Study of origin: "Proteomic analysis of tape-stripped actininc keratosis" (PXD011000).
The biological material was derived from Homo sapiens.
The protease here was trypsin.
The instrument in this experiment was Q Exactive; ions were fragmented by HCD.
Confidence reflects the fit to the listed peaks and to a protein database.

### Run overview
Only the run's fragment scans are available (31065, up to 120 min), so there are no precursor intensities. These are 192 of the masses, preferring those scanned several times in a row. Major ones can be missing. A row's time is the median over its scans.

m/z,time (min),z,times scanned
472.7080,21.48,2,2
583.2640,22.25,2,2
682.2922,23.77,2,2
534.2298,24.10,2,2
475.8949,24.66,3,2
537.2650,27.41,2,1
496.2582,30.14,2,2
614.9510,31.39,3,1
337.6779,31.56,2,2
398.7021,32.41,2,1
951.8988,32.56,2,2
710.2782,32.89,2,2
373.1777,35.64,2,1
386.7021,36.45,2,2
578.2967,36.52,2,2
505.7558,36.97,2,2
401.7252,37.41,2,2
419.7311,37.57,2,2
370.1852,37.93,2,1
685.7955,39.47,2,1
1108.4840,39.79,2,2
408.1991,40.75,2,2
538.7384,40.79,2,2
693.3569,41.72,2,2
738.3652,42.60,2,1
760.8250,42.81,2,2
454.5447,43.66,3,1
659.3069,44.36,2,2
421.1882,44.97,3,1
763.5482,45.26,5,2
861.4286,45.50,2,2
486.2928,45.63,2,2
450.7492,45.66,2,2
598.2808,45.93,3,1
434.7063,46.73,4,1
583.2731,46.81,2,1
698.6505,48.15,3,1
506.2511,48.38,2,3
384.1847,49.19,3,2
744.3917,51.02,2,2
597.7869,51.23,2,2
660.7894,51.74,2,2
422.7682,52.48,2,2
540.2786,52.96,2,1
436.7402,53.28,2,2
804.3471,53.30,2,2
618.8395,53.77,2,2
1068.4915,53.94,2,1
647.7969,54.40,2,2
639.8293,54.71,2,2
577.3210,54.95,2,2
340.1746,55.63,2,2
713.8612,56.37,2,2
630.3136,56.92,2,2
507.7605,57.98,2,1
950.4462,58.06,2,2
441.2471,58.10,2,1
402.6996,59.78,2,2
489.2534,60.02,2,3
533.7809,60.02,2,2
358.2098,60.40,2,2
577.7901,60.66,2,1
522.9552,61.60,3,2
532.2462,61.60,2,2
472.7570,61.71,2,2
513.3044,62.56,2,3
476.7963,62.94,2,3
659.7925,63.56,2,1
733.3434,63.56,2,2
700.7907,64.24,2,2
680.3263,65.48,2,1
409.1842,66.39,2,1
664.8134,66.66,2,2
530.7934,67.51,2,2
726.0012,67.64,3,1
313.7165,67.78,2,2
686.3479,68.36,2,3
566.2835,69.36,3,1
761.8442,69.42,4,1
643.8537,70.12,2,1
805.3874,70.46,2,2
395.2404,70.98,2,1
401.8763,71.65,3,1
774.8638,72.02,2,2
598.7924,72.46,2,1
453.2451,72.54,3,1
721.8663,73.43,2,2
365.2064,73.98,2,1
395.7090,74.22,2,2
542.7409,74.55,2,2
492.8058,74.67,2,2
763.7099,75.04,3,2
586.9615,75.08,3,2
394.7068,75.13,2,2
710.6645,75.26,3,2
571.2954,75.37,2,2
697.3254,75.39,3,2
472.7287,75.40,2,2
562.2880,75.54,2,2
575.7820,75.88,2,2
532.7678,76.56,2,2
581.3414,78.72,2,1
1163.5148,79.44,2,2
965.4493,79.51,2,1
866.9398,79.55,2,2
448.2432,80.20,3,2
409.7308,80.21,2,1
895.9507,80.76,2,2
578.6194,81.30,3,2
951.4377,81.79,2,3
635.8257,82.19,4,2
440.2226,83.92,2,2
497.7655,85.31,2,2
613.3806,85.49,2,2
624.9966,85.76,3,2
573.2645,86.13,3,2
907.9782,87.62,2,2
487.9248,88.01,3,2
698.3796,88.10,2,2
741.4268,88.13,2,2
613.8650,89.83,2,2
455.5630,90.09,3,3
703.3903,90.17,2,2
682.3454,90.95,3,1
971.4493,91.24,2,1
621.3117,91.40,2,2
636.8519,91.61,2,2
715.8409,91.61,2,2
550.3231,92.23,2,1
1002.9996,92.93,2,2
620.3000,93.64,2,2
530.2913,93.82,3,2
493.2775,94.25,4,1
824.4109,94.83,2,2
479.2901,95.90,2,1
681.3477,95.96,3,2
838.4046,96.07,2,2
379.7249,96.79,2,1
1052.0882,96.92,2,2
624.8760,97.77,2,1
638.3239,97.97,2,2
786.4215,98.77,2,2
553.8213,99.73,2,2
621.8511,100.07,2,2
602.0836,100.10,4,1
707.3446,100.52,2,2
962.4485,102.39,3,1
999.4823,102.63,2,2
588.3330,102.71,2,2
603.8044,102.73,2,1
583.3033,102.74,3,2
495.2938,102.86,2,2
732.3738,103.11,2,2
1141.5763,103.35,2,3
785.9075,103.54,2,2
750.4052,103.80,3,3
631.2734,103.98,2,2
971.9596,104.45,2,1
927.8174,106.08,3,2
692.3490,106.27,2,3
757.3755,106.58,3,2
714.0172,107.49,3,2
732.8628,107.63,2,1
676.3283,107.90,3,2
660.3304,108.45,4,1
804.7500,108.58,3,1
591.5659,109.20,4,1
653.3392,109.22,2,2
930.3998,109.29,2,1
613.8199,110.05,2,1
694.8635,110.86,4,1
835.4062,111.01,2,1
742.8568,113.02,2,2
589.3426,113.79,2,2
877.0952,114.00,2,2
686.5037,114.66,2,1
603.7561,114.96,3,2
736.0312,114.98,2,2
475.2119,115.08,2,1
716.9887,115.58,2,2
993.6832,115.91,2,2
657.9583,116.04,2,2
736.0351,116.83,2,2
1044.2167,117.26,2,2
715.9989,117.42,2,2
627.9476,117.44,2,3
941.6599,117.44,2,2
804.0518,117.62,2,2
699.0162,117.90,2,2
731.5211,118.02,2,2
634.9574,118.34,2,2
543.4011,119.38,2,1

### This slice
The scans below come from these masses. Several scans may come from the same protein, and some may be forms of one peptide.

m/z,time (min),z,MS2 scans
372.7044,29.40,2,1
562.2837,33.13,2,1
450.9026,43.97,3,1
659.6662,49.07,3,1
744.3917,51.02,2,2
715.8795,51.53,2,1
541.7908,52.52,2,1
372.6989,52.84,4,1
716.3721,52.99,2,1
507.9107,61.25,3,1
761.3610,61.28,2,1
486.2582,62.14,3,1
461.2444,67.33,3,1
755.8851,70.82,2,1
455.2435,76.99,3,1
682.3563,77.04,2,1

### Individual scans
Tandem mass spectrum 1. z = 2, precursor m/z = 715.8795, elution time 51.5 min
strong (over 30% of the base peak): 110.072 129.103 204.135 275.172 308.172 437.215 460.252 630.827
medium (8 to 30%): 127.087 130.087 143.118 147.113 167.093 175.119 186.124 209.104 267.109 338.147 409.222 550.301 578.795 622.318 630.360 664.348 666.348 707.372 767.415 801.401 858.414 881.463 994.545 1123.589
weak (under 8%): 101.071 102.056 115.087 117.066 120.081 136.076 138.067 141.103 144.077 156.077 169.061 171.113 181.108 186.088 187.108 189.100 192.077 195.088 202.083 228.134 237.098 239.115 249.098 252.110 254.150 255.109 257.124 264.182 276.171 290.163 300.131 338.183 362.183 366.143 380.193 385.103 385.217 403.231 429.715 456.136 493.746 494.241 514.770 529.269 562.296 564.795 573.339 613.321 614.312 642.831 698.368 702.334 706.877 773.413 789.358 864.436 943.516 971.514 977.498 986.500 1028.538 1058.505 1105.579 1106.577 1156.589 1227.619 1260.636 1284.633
ID: VAHEINHGIGQAGK
How sure: 99%
From: Suprabasin (SBSN, Q6UWP8)
Matched peaks: 101.07 is Imm-Q, 102.06 is Imm-E, 110.07 is Imm-H, 129.10 is y1-H2O, 130.09 is y1-NH3, 143.12 is a2, 147.11 is y1, 167.09 is int(HG-CO), 171.11 is b2, 181.11 is int(AH-CO), 186.09 is int(GQ), 186.12 is y2-H2O, 187.11 is y2-NH3, 195.09 is int(HG), 204.14 is y2, 209.10 is int(AH), 228.13 is int(IN), 239.12 is int(HE-CO), 249.10 is int(HE-H2O), 252.11 is int(NH), 257.12 is int(GQA), 267.11 is int(HE), 275.17 is y3, 290.16 is b3-H2O, 308.17 is b3, 338.15 is int(AHE), 362.18 is int(HEI-H2O), 380.19 is int(HEI), 385.22 is y4-H2O, 403.23 is y4, 409.22 is a4, 429.72 is b8^2, 437.22 is b4, 460.25 is y5, 514.77 is b10^2, 550.30 is b5, 562.30 is y11^2, 573.34 is y6, 578.80 is b11^2, 614.31 is b12^2, 622.32 is y12-NH3^2, 630.36 is y7, 630.83 is y12^2, 642.83 is b13^2, 664.35 is b6, 666.35 is y13^2, 706.88 is prec-H2O^2, 707.37 is prec-NH3^2, 767.42 is y8, 801.40 is b7, 858.41 is b8, 864.44 is y9-NH3, 881.46 is y9, 943.52 is a9, 971.51 is b9, 994.55 is y10, 1028.54 is b10, 1105.58 is y11-H2O, 1106.58 is y11-NH3, 1123.59 is y11, 1156.59 is b11, 1227.62 is b12, 1260.64 is y12, 1284.63 is b13

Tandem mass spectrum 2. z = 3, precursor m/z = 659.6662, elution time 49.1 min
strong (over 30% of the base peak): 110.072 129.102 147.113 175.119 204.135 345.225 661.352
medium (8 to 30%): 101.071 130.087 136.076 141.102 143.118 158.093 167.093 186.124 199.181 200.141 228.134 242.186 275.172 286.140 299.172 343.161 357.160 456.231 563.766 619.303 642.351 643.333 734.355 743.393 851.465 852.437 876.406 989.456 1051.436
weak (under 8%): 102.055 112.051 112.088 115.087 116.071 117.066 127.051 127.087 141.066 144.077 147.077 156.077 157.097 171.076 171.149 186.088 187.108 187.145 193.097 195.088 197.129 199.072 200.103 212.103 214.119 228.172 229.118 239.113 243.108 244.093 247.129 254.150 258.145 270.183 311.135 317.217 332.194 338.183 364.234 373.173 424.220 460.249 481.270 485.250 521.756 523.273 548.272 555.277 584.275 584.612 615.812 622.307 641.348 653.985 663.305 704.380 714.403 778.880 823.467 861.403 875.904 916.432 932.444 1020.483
ID: LIHH[+57.0215]GVHHGANQAGSEAGK
How sure: 50%
Other possibilities: LIHHGVH[+57.0215]HGANQAGSEAGK [10%]; LIH[+57.0215]HGVHHGANQAGSEAGK [5%]; [+57.0215]-LIHHGVHHGANQAGSEAGK [5%]
These differ only in where the modification sits.
From: Suprabasin (SBSN, Q6UWP8), if the peptide is right
Matched peaks, taking the likeliest candidate: 101.07 is Imm-Q, 102.06 is Imm-E, 110.07 is Imm-H, 129.10 is y1-H2O, 130.09 is y1-NH3, 147.11 is y1, 186.12 is y2-H2O, 187.11 is y2-NH3, 199.18 is a2, 204.14 is y2, 243.11 is int(GAN), 258.15 is y3-NH3, 275.17 is y3, 299.17 is b5-H2O^2, 364.23 is b3, 523.27 is b9^2, 548.27 is y6, 563.77 is y12^2, 584.28 is y17^3, 584.61 is y17^3+i, 615.81 is b11^2, 619.30 is y7, 653.99 is prec-NH3^3, 714.40 is b6, 778.88 is b15-NH3^2, 823.47 is a7, 851.47 is b7, 861.40 is y9, 875.90 is y17^2, 932.44 is y10, 989.46 is y11

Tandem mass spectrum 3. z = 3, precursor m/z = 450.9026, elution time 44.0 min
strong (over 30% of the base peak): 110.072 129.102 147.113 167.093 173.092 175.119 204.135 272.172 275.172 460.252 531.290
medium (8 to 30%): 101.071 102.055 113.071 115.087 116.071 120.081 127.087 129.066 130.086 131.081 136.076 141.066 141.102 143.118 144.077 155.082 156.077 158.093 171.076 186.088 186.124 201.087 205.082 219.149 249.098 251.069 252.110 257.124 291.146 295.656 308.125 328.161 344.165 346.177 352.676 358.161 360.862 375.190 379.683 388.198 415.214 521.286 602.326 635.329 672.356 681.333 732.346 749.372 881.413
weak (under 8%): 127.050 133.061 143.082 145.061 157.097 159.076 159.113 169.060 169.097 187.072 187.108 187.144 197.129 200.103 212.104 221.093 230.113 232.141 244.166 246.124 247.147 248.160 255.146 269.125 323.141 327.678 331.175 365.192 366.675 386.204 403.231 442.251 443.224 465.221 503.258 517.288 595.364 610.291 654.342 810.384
ID: [+57.0215]-LGHGVNNAAGQAGK
How sure: 35%
Other possibilities: LGH[+57.0215]GVNNAAGQAGK [30%]
These differ only in where the modification sits.
From: a variant or close relative of Suprabasin (SBSN, Q6UWP8), if the peptide is right
Matched peaks, taking the likeliest candidate: 101.07 is Imm-Q, 110.07 is Imm-H, 129.10 is y1-H2O, 130.09 is y1-NH3, 143.12 is a1, 147.11 is y1, 186.12 is y2-H2O, 187.11 is y2-NH3, 200.10 is int(AAG), 204.14 is y2, 252.11 is int(GHG), 257.12 is int(NAA), 275.17 is y3, 328.16 is int(VNN), 365.19 is b3, 366.68 is b7-NH3^2, 375.19 is b7^2, 386.20 is y4-NH3, 403.23 is y4, 443.22 is y5-NH3, 460.25 is y5, 521.29 is b5, 531.29 is y6, 602.33 is y7, 635.33 is b6, 732.35 is b7-NH3, 749.37 is b7

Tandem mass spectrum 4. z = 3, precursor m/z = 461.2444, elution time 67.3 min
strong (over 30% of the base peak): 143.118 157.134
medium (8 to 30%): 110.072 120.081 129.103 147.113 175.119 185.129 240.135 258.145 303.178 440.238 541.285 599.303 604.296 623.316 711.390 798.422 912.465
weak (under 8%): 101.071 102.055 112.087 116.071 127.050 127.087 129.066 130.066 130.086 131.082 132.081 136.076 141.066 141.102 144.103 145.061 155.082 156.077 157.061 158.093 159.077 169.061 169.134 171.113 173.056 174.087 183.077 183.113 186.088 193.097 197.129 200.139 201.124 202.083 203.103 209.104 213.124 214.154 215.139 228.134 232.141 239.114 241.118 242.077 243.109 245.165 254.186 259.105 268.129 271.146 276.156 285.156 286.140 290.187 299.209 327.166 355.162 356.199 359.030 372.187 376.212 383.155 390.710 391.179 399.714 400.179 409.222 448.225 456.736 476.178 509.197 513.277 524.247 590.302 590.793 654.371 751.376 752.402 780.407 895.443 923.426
ID: ALDGINSGITHAGR
How sure: 99%
From: Suprabasin (SBSN, Q6UWP8)
Matched peaks: 101.07 is int(AG-CO), 110.07 is Imm-H, 112.09 is Imm-R-NH3, 127.05 is int(SG-H2O), 129.07 is int(AG), 143.12 is int(GI-CO), 145.06 is int(SG), 157.13 is a2, 158.09 is y1-NH3, 171.11 is int(GI), 173.06 is int(DG), 174.09 is int(NS-CO), 175.12 is y1, 185.13 is b2, 197.13 is int(IT-H2O), 200.14 is int(IN-CO), 202.08 is int(NS), 209.10 is int(HA), 215.14 is int(IT), 228.13 is int(IN), 232.14 is y2, 239.11 is int(TH), 240.14 is int(SGI-H2O), 258.15 is int(SGI), 259.11 is int(NSG), 271.15 is y5^2, 285.16 is int(GIN), 286.14 is int(LDG), 303.18 is y3, 356.20 is y7^2, 372.19 is int(GINS), 390.71 is y8-H2O^2, 399.71 is y8^2, 409.22 is int(GITH), 440.24 is y4, 448.23 is y9-NH3^2, 456.74 is y9^2, 513.28 is y10^2, 541.29 is y5, 590.30 is y12-H2O^2, 590.79 is y12-NH3^2, 599.30 is y12^2, 654.37 is y6, 711.39 is y7, 780.41 is y8-H2O, 798.42 is y8, 895.44 is y9-NH3, 912.47 is y9

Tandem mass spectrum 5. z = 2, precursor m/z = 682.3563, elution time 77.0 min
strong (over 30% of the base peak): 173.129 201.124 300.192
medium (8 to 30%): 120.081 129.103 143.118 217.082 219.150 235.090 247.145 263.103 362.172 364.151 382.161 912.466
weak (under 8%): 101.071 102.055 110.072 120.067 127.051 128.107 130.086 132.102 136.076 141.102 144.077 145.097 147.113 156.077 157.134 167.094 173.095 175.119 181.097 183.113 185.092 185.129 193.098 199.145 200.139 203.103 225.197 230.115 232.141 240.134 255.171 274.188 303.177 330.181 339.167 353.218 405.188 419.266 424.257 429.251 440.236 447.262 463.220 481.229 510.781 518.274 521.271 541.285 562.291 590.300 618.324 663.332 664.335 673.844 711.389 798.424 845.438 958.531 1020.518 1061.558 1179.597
ID: ALD[-18.0106]GINSGITHAGR
How sure: 40%
From: Suprabasin (SBSN, Q6UWP8), if the peptide is right
Matched peaks: 110.07 is Imm-H, 157.13 is a2, 175.12 is y1, 185.13 is b2, 232.14 is y2, 303.18 is y3, 339.17 is b4, 440.24 is y4, 541.29 is y5, 590.30 is y12^2, 673.84 is prec-NH3^2, 711.39 is y7, 798.42 is y8, 912.47 is y9, 1179.60 is y12

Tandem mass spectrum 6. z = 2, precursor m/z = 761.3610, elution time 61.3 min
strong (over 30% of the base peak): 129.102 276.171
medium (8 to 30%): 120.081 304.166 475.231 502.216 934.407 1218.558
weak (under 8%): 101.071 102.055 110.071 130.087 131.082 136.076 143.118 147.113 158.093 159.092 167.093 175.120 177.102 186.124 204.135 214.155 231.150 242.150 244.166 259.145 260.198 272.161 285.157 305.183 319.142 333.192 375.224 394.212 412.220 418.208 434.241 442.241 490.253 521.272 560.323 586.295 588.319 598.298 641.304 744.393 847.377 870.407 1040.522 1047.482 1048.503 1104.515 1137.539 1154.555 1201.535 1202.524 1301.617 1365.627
ID: [+57.0215]-VFNGLSNM[+15.9949]GSHTGK
How sure: 90%
From: Suprabasin (SBSN, Q6UWP8)
Matched peaks: 110.07 is Imm-H, 120.08 is Imm-F, 129.10 is a1, 130.09 is y1-NH3, 147.11 is y1, 186.12 is y2-H2O, 204.14 is y2, 276.17 is a2, 285.16 is int(NGL), 304.17 is b2, 305.18 is y3, 319.14 is int(FNG), 418.21 is b3, 442.24 is y4, 475.23 is b4, 560.32 is a5, 586.30 is y6, 588.32 is b5, 847.38 is y8, 870.41 is y9-CH4SO, 934.41 is y9, 1040.52 is y11-CH4SO, 1047.48 is y10, 1104.52 is y11, 1154.56 is y12-CH4SO, 1201.54 is y12-NH3, 1218.56 is y12, 1365.63 is y13

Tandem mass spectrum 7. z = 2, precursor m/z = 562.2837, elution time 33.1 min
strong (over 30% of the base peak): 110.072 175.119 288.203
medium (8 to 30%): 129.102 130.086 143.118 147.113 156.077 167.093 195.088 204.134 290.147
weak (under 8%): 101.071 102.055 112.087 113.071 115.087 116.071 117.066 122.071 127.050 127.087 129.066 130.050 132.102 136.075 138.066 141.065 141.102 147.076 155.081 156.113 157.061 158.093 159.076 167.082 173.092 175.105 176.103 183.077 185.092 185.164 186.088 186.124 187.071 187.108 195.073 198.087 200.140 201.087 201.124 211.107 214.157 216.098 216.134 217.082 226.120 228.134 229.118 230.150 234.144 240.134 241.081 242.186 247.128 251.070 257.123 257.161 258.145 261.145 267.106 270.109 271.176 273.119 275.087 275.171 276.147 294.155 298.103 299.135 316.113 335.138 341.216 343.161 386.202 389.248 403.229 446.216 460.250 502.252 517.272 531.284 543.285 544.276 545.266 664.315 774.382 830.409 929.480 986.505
ID: HGVNNAAGQAGK
How sure: 99%
From: a variant or close relative of Suprabasin (SBSN, Q6UWP8)
Matched peaks: 101.07 is Imm-Q, 110.07 is Imm-H, 129.10 is y1-H2O, 130.09 is y1-NH3, 147.11 is y1, 167.09 is a2, 186.12 is y2-H2O, 187.11 is y2-NH3, 195.09 is b2, 204.13 is y2, 257.12 is int(NAA), 257.16 is y3-H2O, 258.15 is y3-NH3, 275.17 is y3, 276.15 is b3-H2O, 294.16 is b3, 386.20 is y4-NH3, 403.23 is y4, 460.25 is y5, 531.28 is y6, 664.32 is b7, 830.41 is y9, 929.48 is y10, 986.51 is y11

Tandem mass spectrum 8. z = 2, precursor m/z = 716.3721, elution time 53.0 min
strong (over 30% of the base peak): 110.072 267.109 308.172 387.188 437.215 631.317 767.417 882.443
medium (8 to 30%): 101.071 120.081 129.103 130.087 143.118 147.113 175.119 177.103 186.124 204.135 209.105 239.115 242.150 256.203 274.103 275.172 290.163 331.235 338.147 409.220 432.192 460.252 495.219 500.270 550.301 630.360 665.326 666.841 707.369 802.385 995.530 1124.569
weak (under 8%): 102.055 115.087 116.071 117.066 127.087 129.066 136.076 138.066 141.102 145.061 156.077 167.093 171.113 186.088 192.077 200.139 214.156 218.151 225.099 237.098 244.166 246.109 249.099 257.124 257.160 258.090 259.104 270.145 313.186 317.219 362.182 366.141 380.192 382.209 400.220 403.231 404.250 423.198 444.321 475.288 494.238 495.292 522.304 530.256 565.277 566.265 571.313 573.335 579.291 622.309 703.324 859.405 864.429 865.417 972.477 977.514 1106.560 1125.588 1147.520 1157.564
Against scan 1, this peptide measures about 0.99 Da heavier. The peaks in common include that scan's y1, y2, y3, y4, y5, y6, y7 and y8. Moved by the same mass, divided by the ion's charge: that scan's b6 to 665.33, b7 to 802.39, b8 to 859.41, b11 to 1157.56, b11^2 to 579.29.
ID: VAHEIN[+0.9840]HGIGQAGK
How sure: 99%
From: Suprabasin (SBSN, Q6UWP8)
Matched peaks: 101.07 is Imm-Q, 102.06 is Imm-E, 110.07 is Imm-H, 129.07 is int(AG), 129.10 is y1-H2O, 130.09 is y1-NH3, 143.12 is a2, 147.11 is y1, 171.11 is b2, 186.09 is int(GQ), 186.12 is y2-H2O, 204.14 is y2, 209.11 is int(AH), 239.12 is int(HE-CO), 249.10 is int(HE-H2O), 257.12 is int(GQA), 257.16 is y3-H2O, 267.11 is int(HE), 275.17 is y3, 290.16 is b3-H2O, 308.17 is b3, 338.15 is int(AHE), 362.18 is int(HEI-H2O), 380.19 is int(HEI), 403.23 is y4, 409.22 is a4, 423.20 is int(IN[+0.9840]HG), 437.22 is b4, 460.25 is y5, 495.22 is int(HEIN[+0.9840]), 522.30 is a5, 550.30 is b5, 573.34 is y6, 579.29 is b11^2, 622.31 is y12-H2O^2, 630.36 is y7, 631.32 is y12^2, 665.33 is b6, 666.84 is y13^2, 707.37 is prec-H2O^2, 767.42 is y8, 802.39 is b7, 859.41 is b8, 865.42 is y9-NH3, 882.44 is y9, 995.53 is y10, 1106.56 is y11-H2O, 1124.57 is y11, 1157.56 is b11

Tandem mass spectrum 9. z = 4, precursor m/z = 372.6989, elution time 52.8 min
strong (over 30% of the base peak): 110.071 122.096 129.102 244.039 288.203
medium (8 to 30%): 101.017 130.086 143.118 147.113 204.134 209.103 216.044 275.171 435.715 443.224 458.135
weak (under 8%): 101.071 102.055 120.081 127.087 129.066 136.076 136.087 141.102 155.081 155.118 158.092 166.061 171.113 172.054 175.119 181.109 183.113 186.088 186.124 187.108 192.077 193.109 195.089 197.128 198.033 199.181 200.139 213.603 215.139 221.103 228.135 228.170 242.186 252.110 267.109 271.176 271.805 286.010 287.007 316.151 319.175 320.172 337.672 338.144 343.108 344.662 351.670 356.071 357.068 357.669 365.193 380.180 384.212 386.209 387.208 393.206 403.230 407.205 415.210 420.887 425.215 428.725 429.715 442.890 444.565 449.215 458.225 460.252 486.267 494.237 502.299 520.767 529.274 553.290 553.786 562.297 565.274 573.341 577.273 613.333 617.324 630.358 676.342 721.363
Against scan 1, this peptide measures about 57.02 Da heavier. The peaks in common include scan 1's y1, y2, y3, y4, y5, y6, y7 and y11^2. Moved by the same mass, divided by the ion's charge: that scan's b2 to 228.14, b3 to 365.19, b4 to 494.24, b6 to 721.36, b8^2 to 458.23.
ID: [+57.0215]-VAHEINHGIGQAGK
How sure: 70%
Other possibilities: VAH[+57.0215]EINHGIGQAGK [15%]
These differ only in where the modification sits.
From: Suprabasin (SBSN, Q6UWP8)
Matched peaks, taking the likeliest candidate: 101.07 is Imm-Q, 102.06 is Imm-E, 110.07 is Imm-H, 129.07 is int(AG), 129.10 is a1, 130.09 is y1-NH3, 143.12 is int(GI-CO), 147.11 is y1, 158.09 is int(GQ-CO), 171.11 is int(GI), 181.11 is int(AH-CO), 186.09 is int(GQ), 186.12 is y2-H2O, 187.11 is y2-NH3, 195.09 is int(HG), 200.14 is a2, 204.13 is y2, 209.10 is int(AH), 228.14 is b2, 252.11 is int(NH), 267.11 is int(HE), 275.17 is y3, 338.14 is int(AHE), 365.19 is b3, 384.21 is y8^2, 403.23 is y4, 420.89 is y12^3, 429.72 is b7^2, 443.22 is y5-NH3, 444.57 is y13^3, 458.23 is b8^2, 460.25 is y5, 494.24 is b4, 553.29 is y11-H2O^2, 553.79 is y11-NH3^2, 562.30 is y11^2, 573.34 is y6, 613.33 is y7-NH3, 630.36 is y7, 721.36 is b6

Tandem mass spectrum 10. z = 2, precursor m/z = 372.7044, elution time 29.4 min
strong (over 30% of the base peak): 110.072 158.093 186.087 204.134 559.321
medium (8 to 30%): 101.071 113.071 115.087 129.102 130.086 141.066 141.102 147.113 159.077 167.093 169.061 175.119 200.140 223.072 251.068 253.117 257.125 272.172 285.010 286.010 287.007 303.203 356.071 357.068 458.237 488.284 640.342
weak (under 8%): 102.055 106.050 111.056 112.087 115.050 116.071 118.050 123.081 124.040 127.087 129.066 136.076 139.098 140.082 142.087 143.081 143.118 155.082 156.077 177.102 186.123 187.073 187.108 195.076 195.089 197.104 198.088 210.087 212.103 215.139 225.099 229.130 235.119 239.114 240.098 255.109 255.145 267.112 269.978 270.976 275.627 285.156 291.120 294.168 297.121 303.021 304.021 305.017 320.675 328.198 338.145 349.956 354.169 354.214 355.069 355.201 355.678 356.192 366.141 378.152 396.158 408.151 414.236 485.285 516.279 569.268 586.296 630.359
ID: NAAGQVGK
How sure: 99%
From: Suprabasin (SBSN, Q6UWP8)
Matched peaks: 101.07 is Imm-Q, 129.10 is y1-H2O, 130.09 is y1-NH3, 147.11 is y1, 158.09 is a2, 169.06 is b2-NH3, 186.09 is b2, 186.12 is y2-H2O, 187.11 is y2-NH3, 204.13 is y2, 229.13 is a3, 239.11 is b3-H2O, 240.10 is b3-NH3, 257.13 is b3, 285.16 is int(GQV), 297.12 is b4-NH3, 303.20 is y3, 356.19 is int(AGQV), 414.24 is y4-NH3, 488.28 is y5, 559.32 is y6, 630.36 is y7

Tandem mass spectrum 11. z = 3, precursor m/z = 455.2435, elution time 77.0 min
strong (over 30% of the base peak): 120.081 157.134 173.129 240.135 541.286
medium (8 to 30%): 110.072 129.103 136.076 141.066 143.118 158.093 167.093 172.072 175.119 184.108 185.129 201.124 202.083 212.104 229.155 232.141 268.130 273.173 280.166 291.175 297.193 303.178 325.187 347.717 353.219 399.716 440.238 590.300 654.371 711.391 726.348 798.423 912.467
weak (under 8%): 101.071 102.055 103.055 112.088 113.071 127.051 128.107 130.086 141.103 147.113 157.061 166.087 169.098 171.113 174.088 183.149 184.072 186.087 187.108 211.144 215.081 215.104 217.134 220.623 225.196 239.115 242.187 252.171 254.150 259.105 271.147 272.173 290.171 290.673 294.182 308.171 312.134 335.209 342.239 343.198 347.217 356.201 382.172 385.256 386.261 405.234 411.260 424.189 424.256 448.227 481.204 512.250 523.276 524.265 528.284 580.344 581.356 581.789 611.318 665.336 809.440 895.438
Compared with scan 4, this peptide measures about 18.00 Da lighter. Recurring here: scan 4's y5, y5^2, y6, y7, y7^2, y8, y8^2 and y9. Moved by the same mass, divided by the ion's charge: scan 4's y12^2 to 590.30.
ID: ALD[-18.0106]GINSGITHAGR
How sure: 85%
From: Suprabasin (SBSN, Q6UWP8)
Matched peaks: 110.07 is Imm-H, 112.09 is Imm-R-NH3, 157.13 is a2, 158.09 is y1-NH3, 175.12 is y1, 185.13 is b2, 220.62 is y4^2, 232.14 is y2, 254.15 is a3, 259.11 is int(NSG), 268.13 is int(LD[-18.0106]G), 271.15 is y5^2, 303.18 is y3, 356.20 is y7^2, 382.17 is int(D[-18.0106]GIN), 399.72 is y8^2, 440.24 is y4, 448.23 is y9-NH3^2, 523.28 is y5-H2O, 524.27 is y5-NH3, 541.29 is y5, 581.79 is y12-NH3^2, 590.30 is y12^2, 654.37 is y6, 711.39 is y7, 798.42 is y8, 895.44 is y9-NH3, 912.47 is y9

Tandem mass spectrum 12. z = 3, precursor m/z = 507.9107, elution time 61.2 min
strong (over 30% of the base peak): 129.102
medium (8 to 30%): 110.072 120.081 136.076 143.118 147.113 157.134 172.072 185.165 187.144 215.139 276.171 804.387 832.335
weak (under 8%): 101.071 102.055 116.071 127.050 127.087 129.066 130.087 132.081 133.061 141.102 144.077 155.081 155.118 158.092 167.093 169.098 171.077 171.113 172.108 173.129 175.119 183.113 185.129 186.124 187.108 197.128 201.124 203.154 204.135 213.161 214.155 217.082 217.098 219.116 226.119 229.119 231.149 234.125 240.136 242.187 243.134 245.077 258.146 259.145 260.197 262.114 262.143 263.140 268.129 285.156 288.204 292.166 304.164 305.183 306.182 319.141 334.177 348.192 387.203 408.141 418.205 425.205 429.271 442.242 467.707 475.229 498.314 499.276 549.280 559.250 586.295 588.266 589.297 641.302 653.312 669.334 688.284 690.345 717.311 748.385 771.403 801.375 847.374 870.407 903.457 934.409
The same neutral mass as scan 6, in a different charge state and at about the same time. Shared peaks include that scan's b4, y1, y2, y3, y4, y6, y8 and y9.
ID: [+57.0215]-VFNGLSNM[+15.9949]GSHTGK
How sure: 70%
From: Suprabasin (SBSN, Q6UWP8), if the peptide is right
Matched peaks: 110.07 is Imm-H, 120.08 is Imm-F, 129.10 is a1, 130.09 is y1-NH3, 143.12 is int(GL-CO), 144.08 is int(NG-CO), 147.11 is y1, 171.11 is int(GL), 172.07 is int(NG), 173.13 is int(LS-CO), 183.11 is int(LS-H2O), 186.12 is y2-H2O, 187.11 is y2-NH3, 201.12 is int(LS), 204.14 is y2, 240.14 is int(GLS-H2O), 258.15 is int(GLS), 276.17 is a2, 285.16 is int(NGL), 304.16 is b2, 305.18 is y3, 319.14 is int(FNG), 418.21 is b3, 442.24 is y4, 467.71 is y9^2, 475.23 is b4, 586.30 is y6, 669.33 is y7-CH4SO, 847.37 is y8, 870.41 is y9-CH4SO, 934.41 is y9

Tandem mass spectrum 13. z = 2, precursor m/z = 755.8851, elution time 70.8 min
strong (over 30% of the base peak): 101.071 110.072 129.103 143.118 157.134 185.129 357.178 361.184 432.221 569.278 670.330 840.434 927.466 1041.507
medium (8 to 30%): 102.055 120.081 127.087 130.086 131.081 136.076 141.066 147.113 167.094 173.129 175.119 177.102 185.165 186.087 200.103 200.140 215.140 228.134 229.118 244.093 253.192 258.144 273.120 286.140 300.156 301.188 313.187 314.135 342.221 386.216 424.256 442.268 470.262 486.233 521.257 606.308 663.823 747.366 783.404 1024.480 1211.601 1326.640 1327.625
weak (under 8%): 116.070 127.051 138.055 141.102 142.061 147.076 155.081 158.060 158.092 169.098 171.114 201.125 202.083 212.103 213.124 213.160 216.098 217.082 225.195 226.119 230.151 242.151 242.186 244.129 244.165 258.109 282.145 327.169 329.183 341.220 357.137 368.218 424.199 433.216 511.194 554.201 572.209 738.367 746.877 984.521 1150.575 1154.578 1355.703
Relative to scan 4, this peptide measures about 129.04 Da heavier. Shared peaks include scan 4's b2. Moved by the same mass: scan 4's y2 to 361.18 (y3 here), y3 to 432.22 (y4 here), y4 to 569.28 (y5 here), y5 to 670.33 (y6 here), y6 to 783.40 (y7 here).
ID: ALDGINSGITHAGRE
How sure: 99%
From: Suprabasin (SBSN, Q6UWP8)
Matched peaks: 102.06 is Imm-E, 110.07 is Imm-H, 143.12 is int(GI-CO), 157.13 is a2, 171.11 is int(GI), 185.13 is b2, 200.14 is int(IN-CO), 201.13 is int(LD-CO), 202.08 is int(NS), 215.14 is int(IT), 228.13 is int(IN), 229.12 is int(LD), 258.14 is int(SGI), 282.15 is b3-H2O, 286.14 is int(LDG), 300.16 is b3, 329.18 is a4, 357.18 is b4, 361.18 is y3, 432.22 is y4, 442.27 is a5, 470.26 is b5, 521.26 is y10^2, 569.28 is y5, 606.31 is y12^2, 663.82 is y13^2, 670.33 is y6, 746.88 is prec-H2O^2, 747.37 is prec-NH3^2, 783.40 is y7, 840.43 is y8, 927.47 is y9, 1024.48 is y10-NH3, 1041.51 is y10, 1150.58 is b12, 1211.60 is y12, 1326.64 is y13

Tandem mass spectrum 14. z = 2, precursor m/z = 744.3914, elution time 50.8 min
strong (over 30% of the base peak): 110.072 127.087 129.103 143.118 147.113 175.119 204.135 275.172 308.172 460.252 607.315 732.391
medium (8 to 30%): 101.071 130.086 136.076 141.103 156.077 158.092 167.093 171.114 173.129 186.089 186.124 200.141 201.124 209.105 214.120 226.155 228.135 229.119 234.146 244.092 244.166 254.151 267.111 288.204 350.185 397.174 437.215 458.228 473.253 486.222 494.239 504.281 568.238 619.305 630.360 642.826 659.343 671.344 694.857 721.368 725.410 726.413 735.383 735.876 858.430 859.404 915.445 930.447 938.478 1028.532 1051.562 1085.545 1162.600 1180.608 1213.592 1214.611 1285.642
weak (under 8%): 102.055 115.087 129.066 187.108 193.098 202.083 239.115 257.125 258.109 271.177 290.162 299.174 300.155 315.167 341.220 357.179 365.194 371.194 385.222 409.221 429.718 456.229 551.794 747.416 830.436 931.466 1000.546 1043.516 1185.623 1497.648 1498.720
ID: no reliable match

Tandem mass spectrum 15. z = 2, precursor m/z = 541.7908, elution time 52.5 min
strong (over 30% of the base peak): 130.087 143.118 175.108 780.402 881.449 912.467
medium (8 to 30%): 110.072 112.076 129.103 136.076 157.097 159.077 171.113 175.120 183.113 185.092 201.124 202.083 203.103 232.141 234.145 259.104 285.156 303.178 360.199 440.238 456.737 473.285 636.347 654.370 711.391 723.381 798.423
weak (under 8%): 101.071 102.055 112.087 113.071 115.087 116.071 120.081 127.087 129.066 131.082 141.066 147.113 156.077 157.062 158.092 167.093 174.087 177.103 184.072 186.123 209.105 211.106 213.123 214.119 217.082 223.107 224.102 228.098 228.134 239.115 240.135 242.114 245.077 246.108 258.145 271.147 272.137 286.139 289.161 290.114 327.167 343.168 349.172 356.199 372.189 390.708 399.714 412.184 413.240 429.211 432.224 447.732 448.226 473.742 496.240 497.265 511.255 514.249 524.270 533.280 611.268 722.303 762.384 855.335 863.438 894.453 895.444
Compared with scan 4, this peptide measures about 299.14 Da lighter. Recurring here: scan 4's y5^2, y6, y7, y7^2, y8, y8^2, y9 and y9^2.
ID: GINSGITHAGR
How sure: 99%
From: Suprabasin (SBSN, Q6UWP8)
Matched peaks: 101.07 is int(AG-CO), 110.07 is Imm-H, 112.09 is Imm-R-NH3, 129.07 is int(AG), 143.12 is a2, 158.09 is y1-NH3, 171.11 is b2, 174.09 is int(NS-CO), 175.12 is y1, 184.07 is int(NS-H2O), 202.08 is int(NS), 209.11 is int(HA), 228.13 is int(IN), 232.14 is y2, 239.12 is int(TH), 240.14 is int(SGI-H2O), 258.15 is int(SGI), 259.10 is int(NSG), 271.15 is y5^2, 285.16 is b3, 303.18 is y3, 356.20 is y7^2, 372.19 is b4, 390.71 is b8^2, 399.71 is y8^2, 412.18 is b5-NH3, 429.21 is b5, 440.24 is y4, 447.73 is y9-H2O^2, 448.23 is y9-NH3^2, 456.74 is y9^2, 533.28 is prec-NH3^2, 654.37 is y6, 711.39 is y7, 762.38 is b8-H2O, 780.40 is b8, 798.42 is y8, 894.45 is y9-H2O, 895.44 is y9-NH3, 912.47 is y9

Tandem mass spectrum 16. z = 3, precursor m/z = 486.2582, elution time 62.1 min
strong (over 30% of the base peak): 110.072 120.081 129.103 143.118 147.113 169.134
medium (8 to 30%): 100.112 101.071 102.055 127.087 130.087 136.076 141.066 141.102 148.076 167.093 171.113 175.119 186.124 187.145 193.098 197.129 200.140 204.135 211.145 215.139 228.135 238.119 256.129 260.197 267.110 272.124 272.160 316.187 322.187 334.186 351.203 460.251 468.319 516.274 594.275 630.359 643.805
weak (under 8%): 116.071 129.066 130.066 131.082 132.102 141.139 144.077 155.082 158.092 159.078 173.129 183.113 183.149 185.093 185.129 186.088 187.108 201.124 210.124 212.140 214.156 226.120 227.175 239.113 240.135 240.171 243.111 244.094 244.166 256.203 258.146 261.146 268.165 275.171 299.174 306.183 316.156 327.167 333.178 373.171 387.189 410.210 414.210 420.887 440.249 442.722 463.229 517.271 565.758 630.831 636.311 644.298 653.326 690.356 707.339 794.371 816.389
Against scan 1, this peptide measures about 26.01 Da heavier. Recurring here: that scan's y1, y2, y3, y5, y7 and y12^2. Moved by the same mass, divided by the ion's charge: scan 1's b3 to 334.19, b4 to 463.23, b6 to 690.36, b8^2 to 442.72.
ID: [+26.0157]-VAHEINHGIGQAGK
How sure: 85%
From: Suprabasin (SBSN, Q6UWP8)
Matched peaks: 101.07 is Imm-Q, 102.06 is Imm-E, 110.07 is Imm-H, 129.10 is y1-H2O, 130.09 is y1-NH3, 147.11 is y1, 169.13 is a2, 186.12 is y2-H2O, 187.11 is y2-NH3, 197.13 is b2, 204.14 is y2, 228.14 is int(GIG), 258.15 is y3-NH3, 275.17 is y3, 299.17 is int(IGQ), 334.19 is b3, 414.21 is b7^2, 420.89 is y12^3, 442.72 is b8^2, 460.25 is y5, 463.23 is b4, 630.36 is y7, 630.83 is y12^2, 690.36 is b6

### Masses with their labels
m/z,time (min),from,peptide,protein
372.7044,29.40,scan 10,NAAGQVGK,SBSN
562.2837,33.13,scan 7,HGVNNAAGQAGK,a variant or close relative of SBSN
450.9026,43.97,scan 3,[+57.0215]-LGHGVNNAAGQAGK (only a guess),"a variant or close relative of SBSN, if the peptide is right"
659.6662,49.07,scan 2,LIHH[+57.0215]GVHHGANQAGSEAGK (uncertain),"SBSN, if the peptide is right"
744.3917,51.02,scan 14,unknown,-
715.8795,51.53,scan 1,VAHEINHGIGQAGK,SBSN
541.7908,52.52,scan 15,GINSGITHAGR,SBSN
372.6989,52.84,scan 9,[+57.0215]-VAHEINHGIGQAGK (site uncertain),SBSN
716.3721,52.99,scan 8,VAHEIN[+0.9840]HGIGQAGK,SBSN
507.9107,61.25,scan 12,[+57.0215]-VFNGLSNM[+15.9949]GSHTGK (uncertain),"SBSN, if the peptide is right"
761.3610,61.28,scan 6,[+57.0215]-VFNGLSNM[+15.9949]GSHTGK,SBSN
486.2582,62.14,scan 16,[+26.0157]-VAHEINHGIGQAGK,SBSN
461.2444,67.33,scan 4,ALDGINSGITHAGR,SBSN
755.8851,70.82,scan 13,ALDGINSGITHAGRE,SBSN
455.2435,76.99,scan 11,ALD[-18.0106]GINSGITHAGR,SBSN
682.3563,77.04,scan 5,ALD[-18.0106]GINSGITHAGR (only a guess),"SBSN, if the peptide is right"

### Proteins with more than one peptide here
- Scans 1, 4, 6, 7, 8, 9, 10, 11, 13, 15 and 16: 7 peptides of Suprabasin (SBSN, Q6UWP8) or of its close relatives. Scans 2, 3, 5 and 12 may belong here too.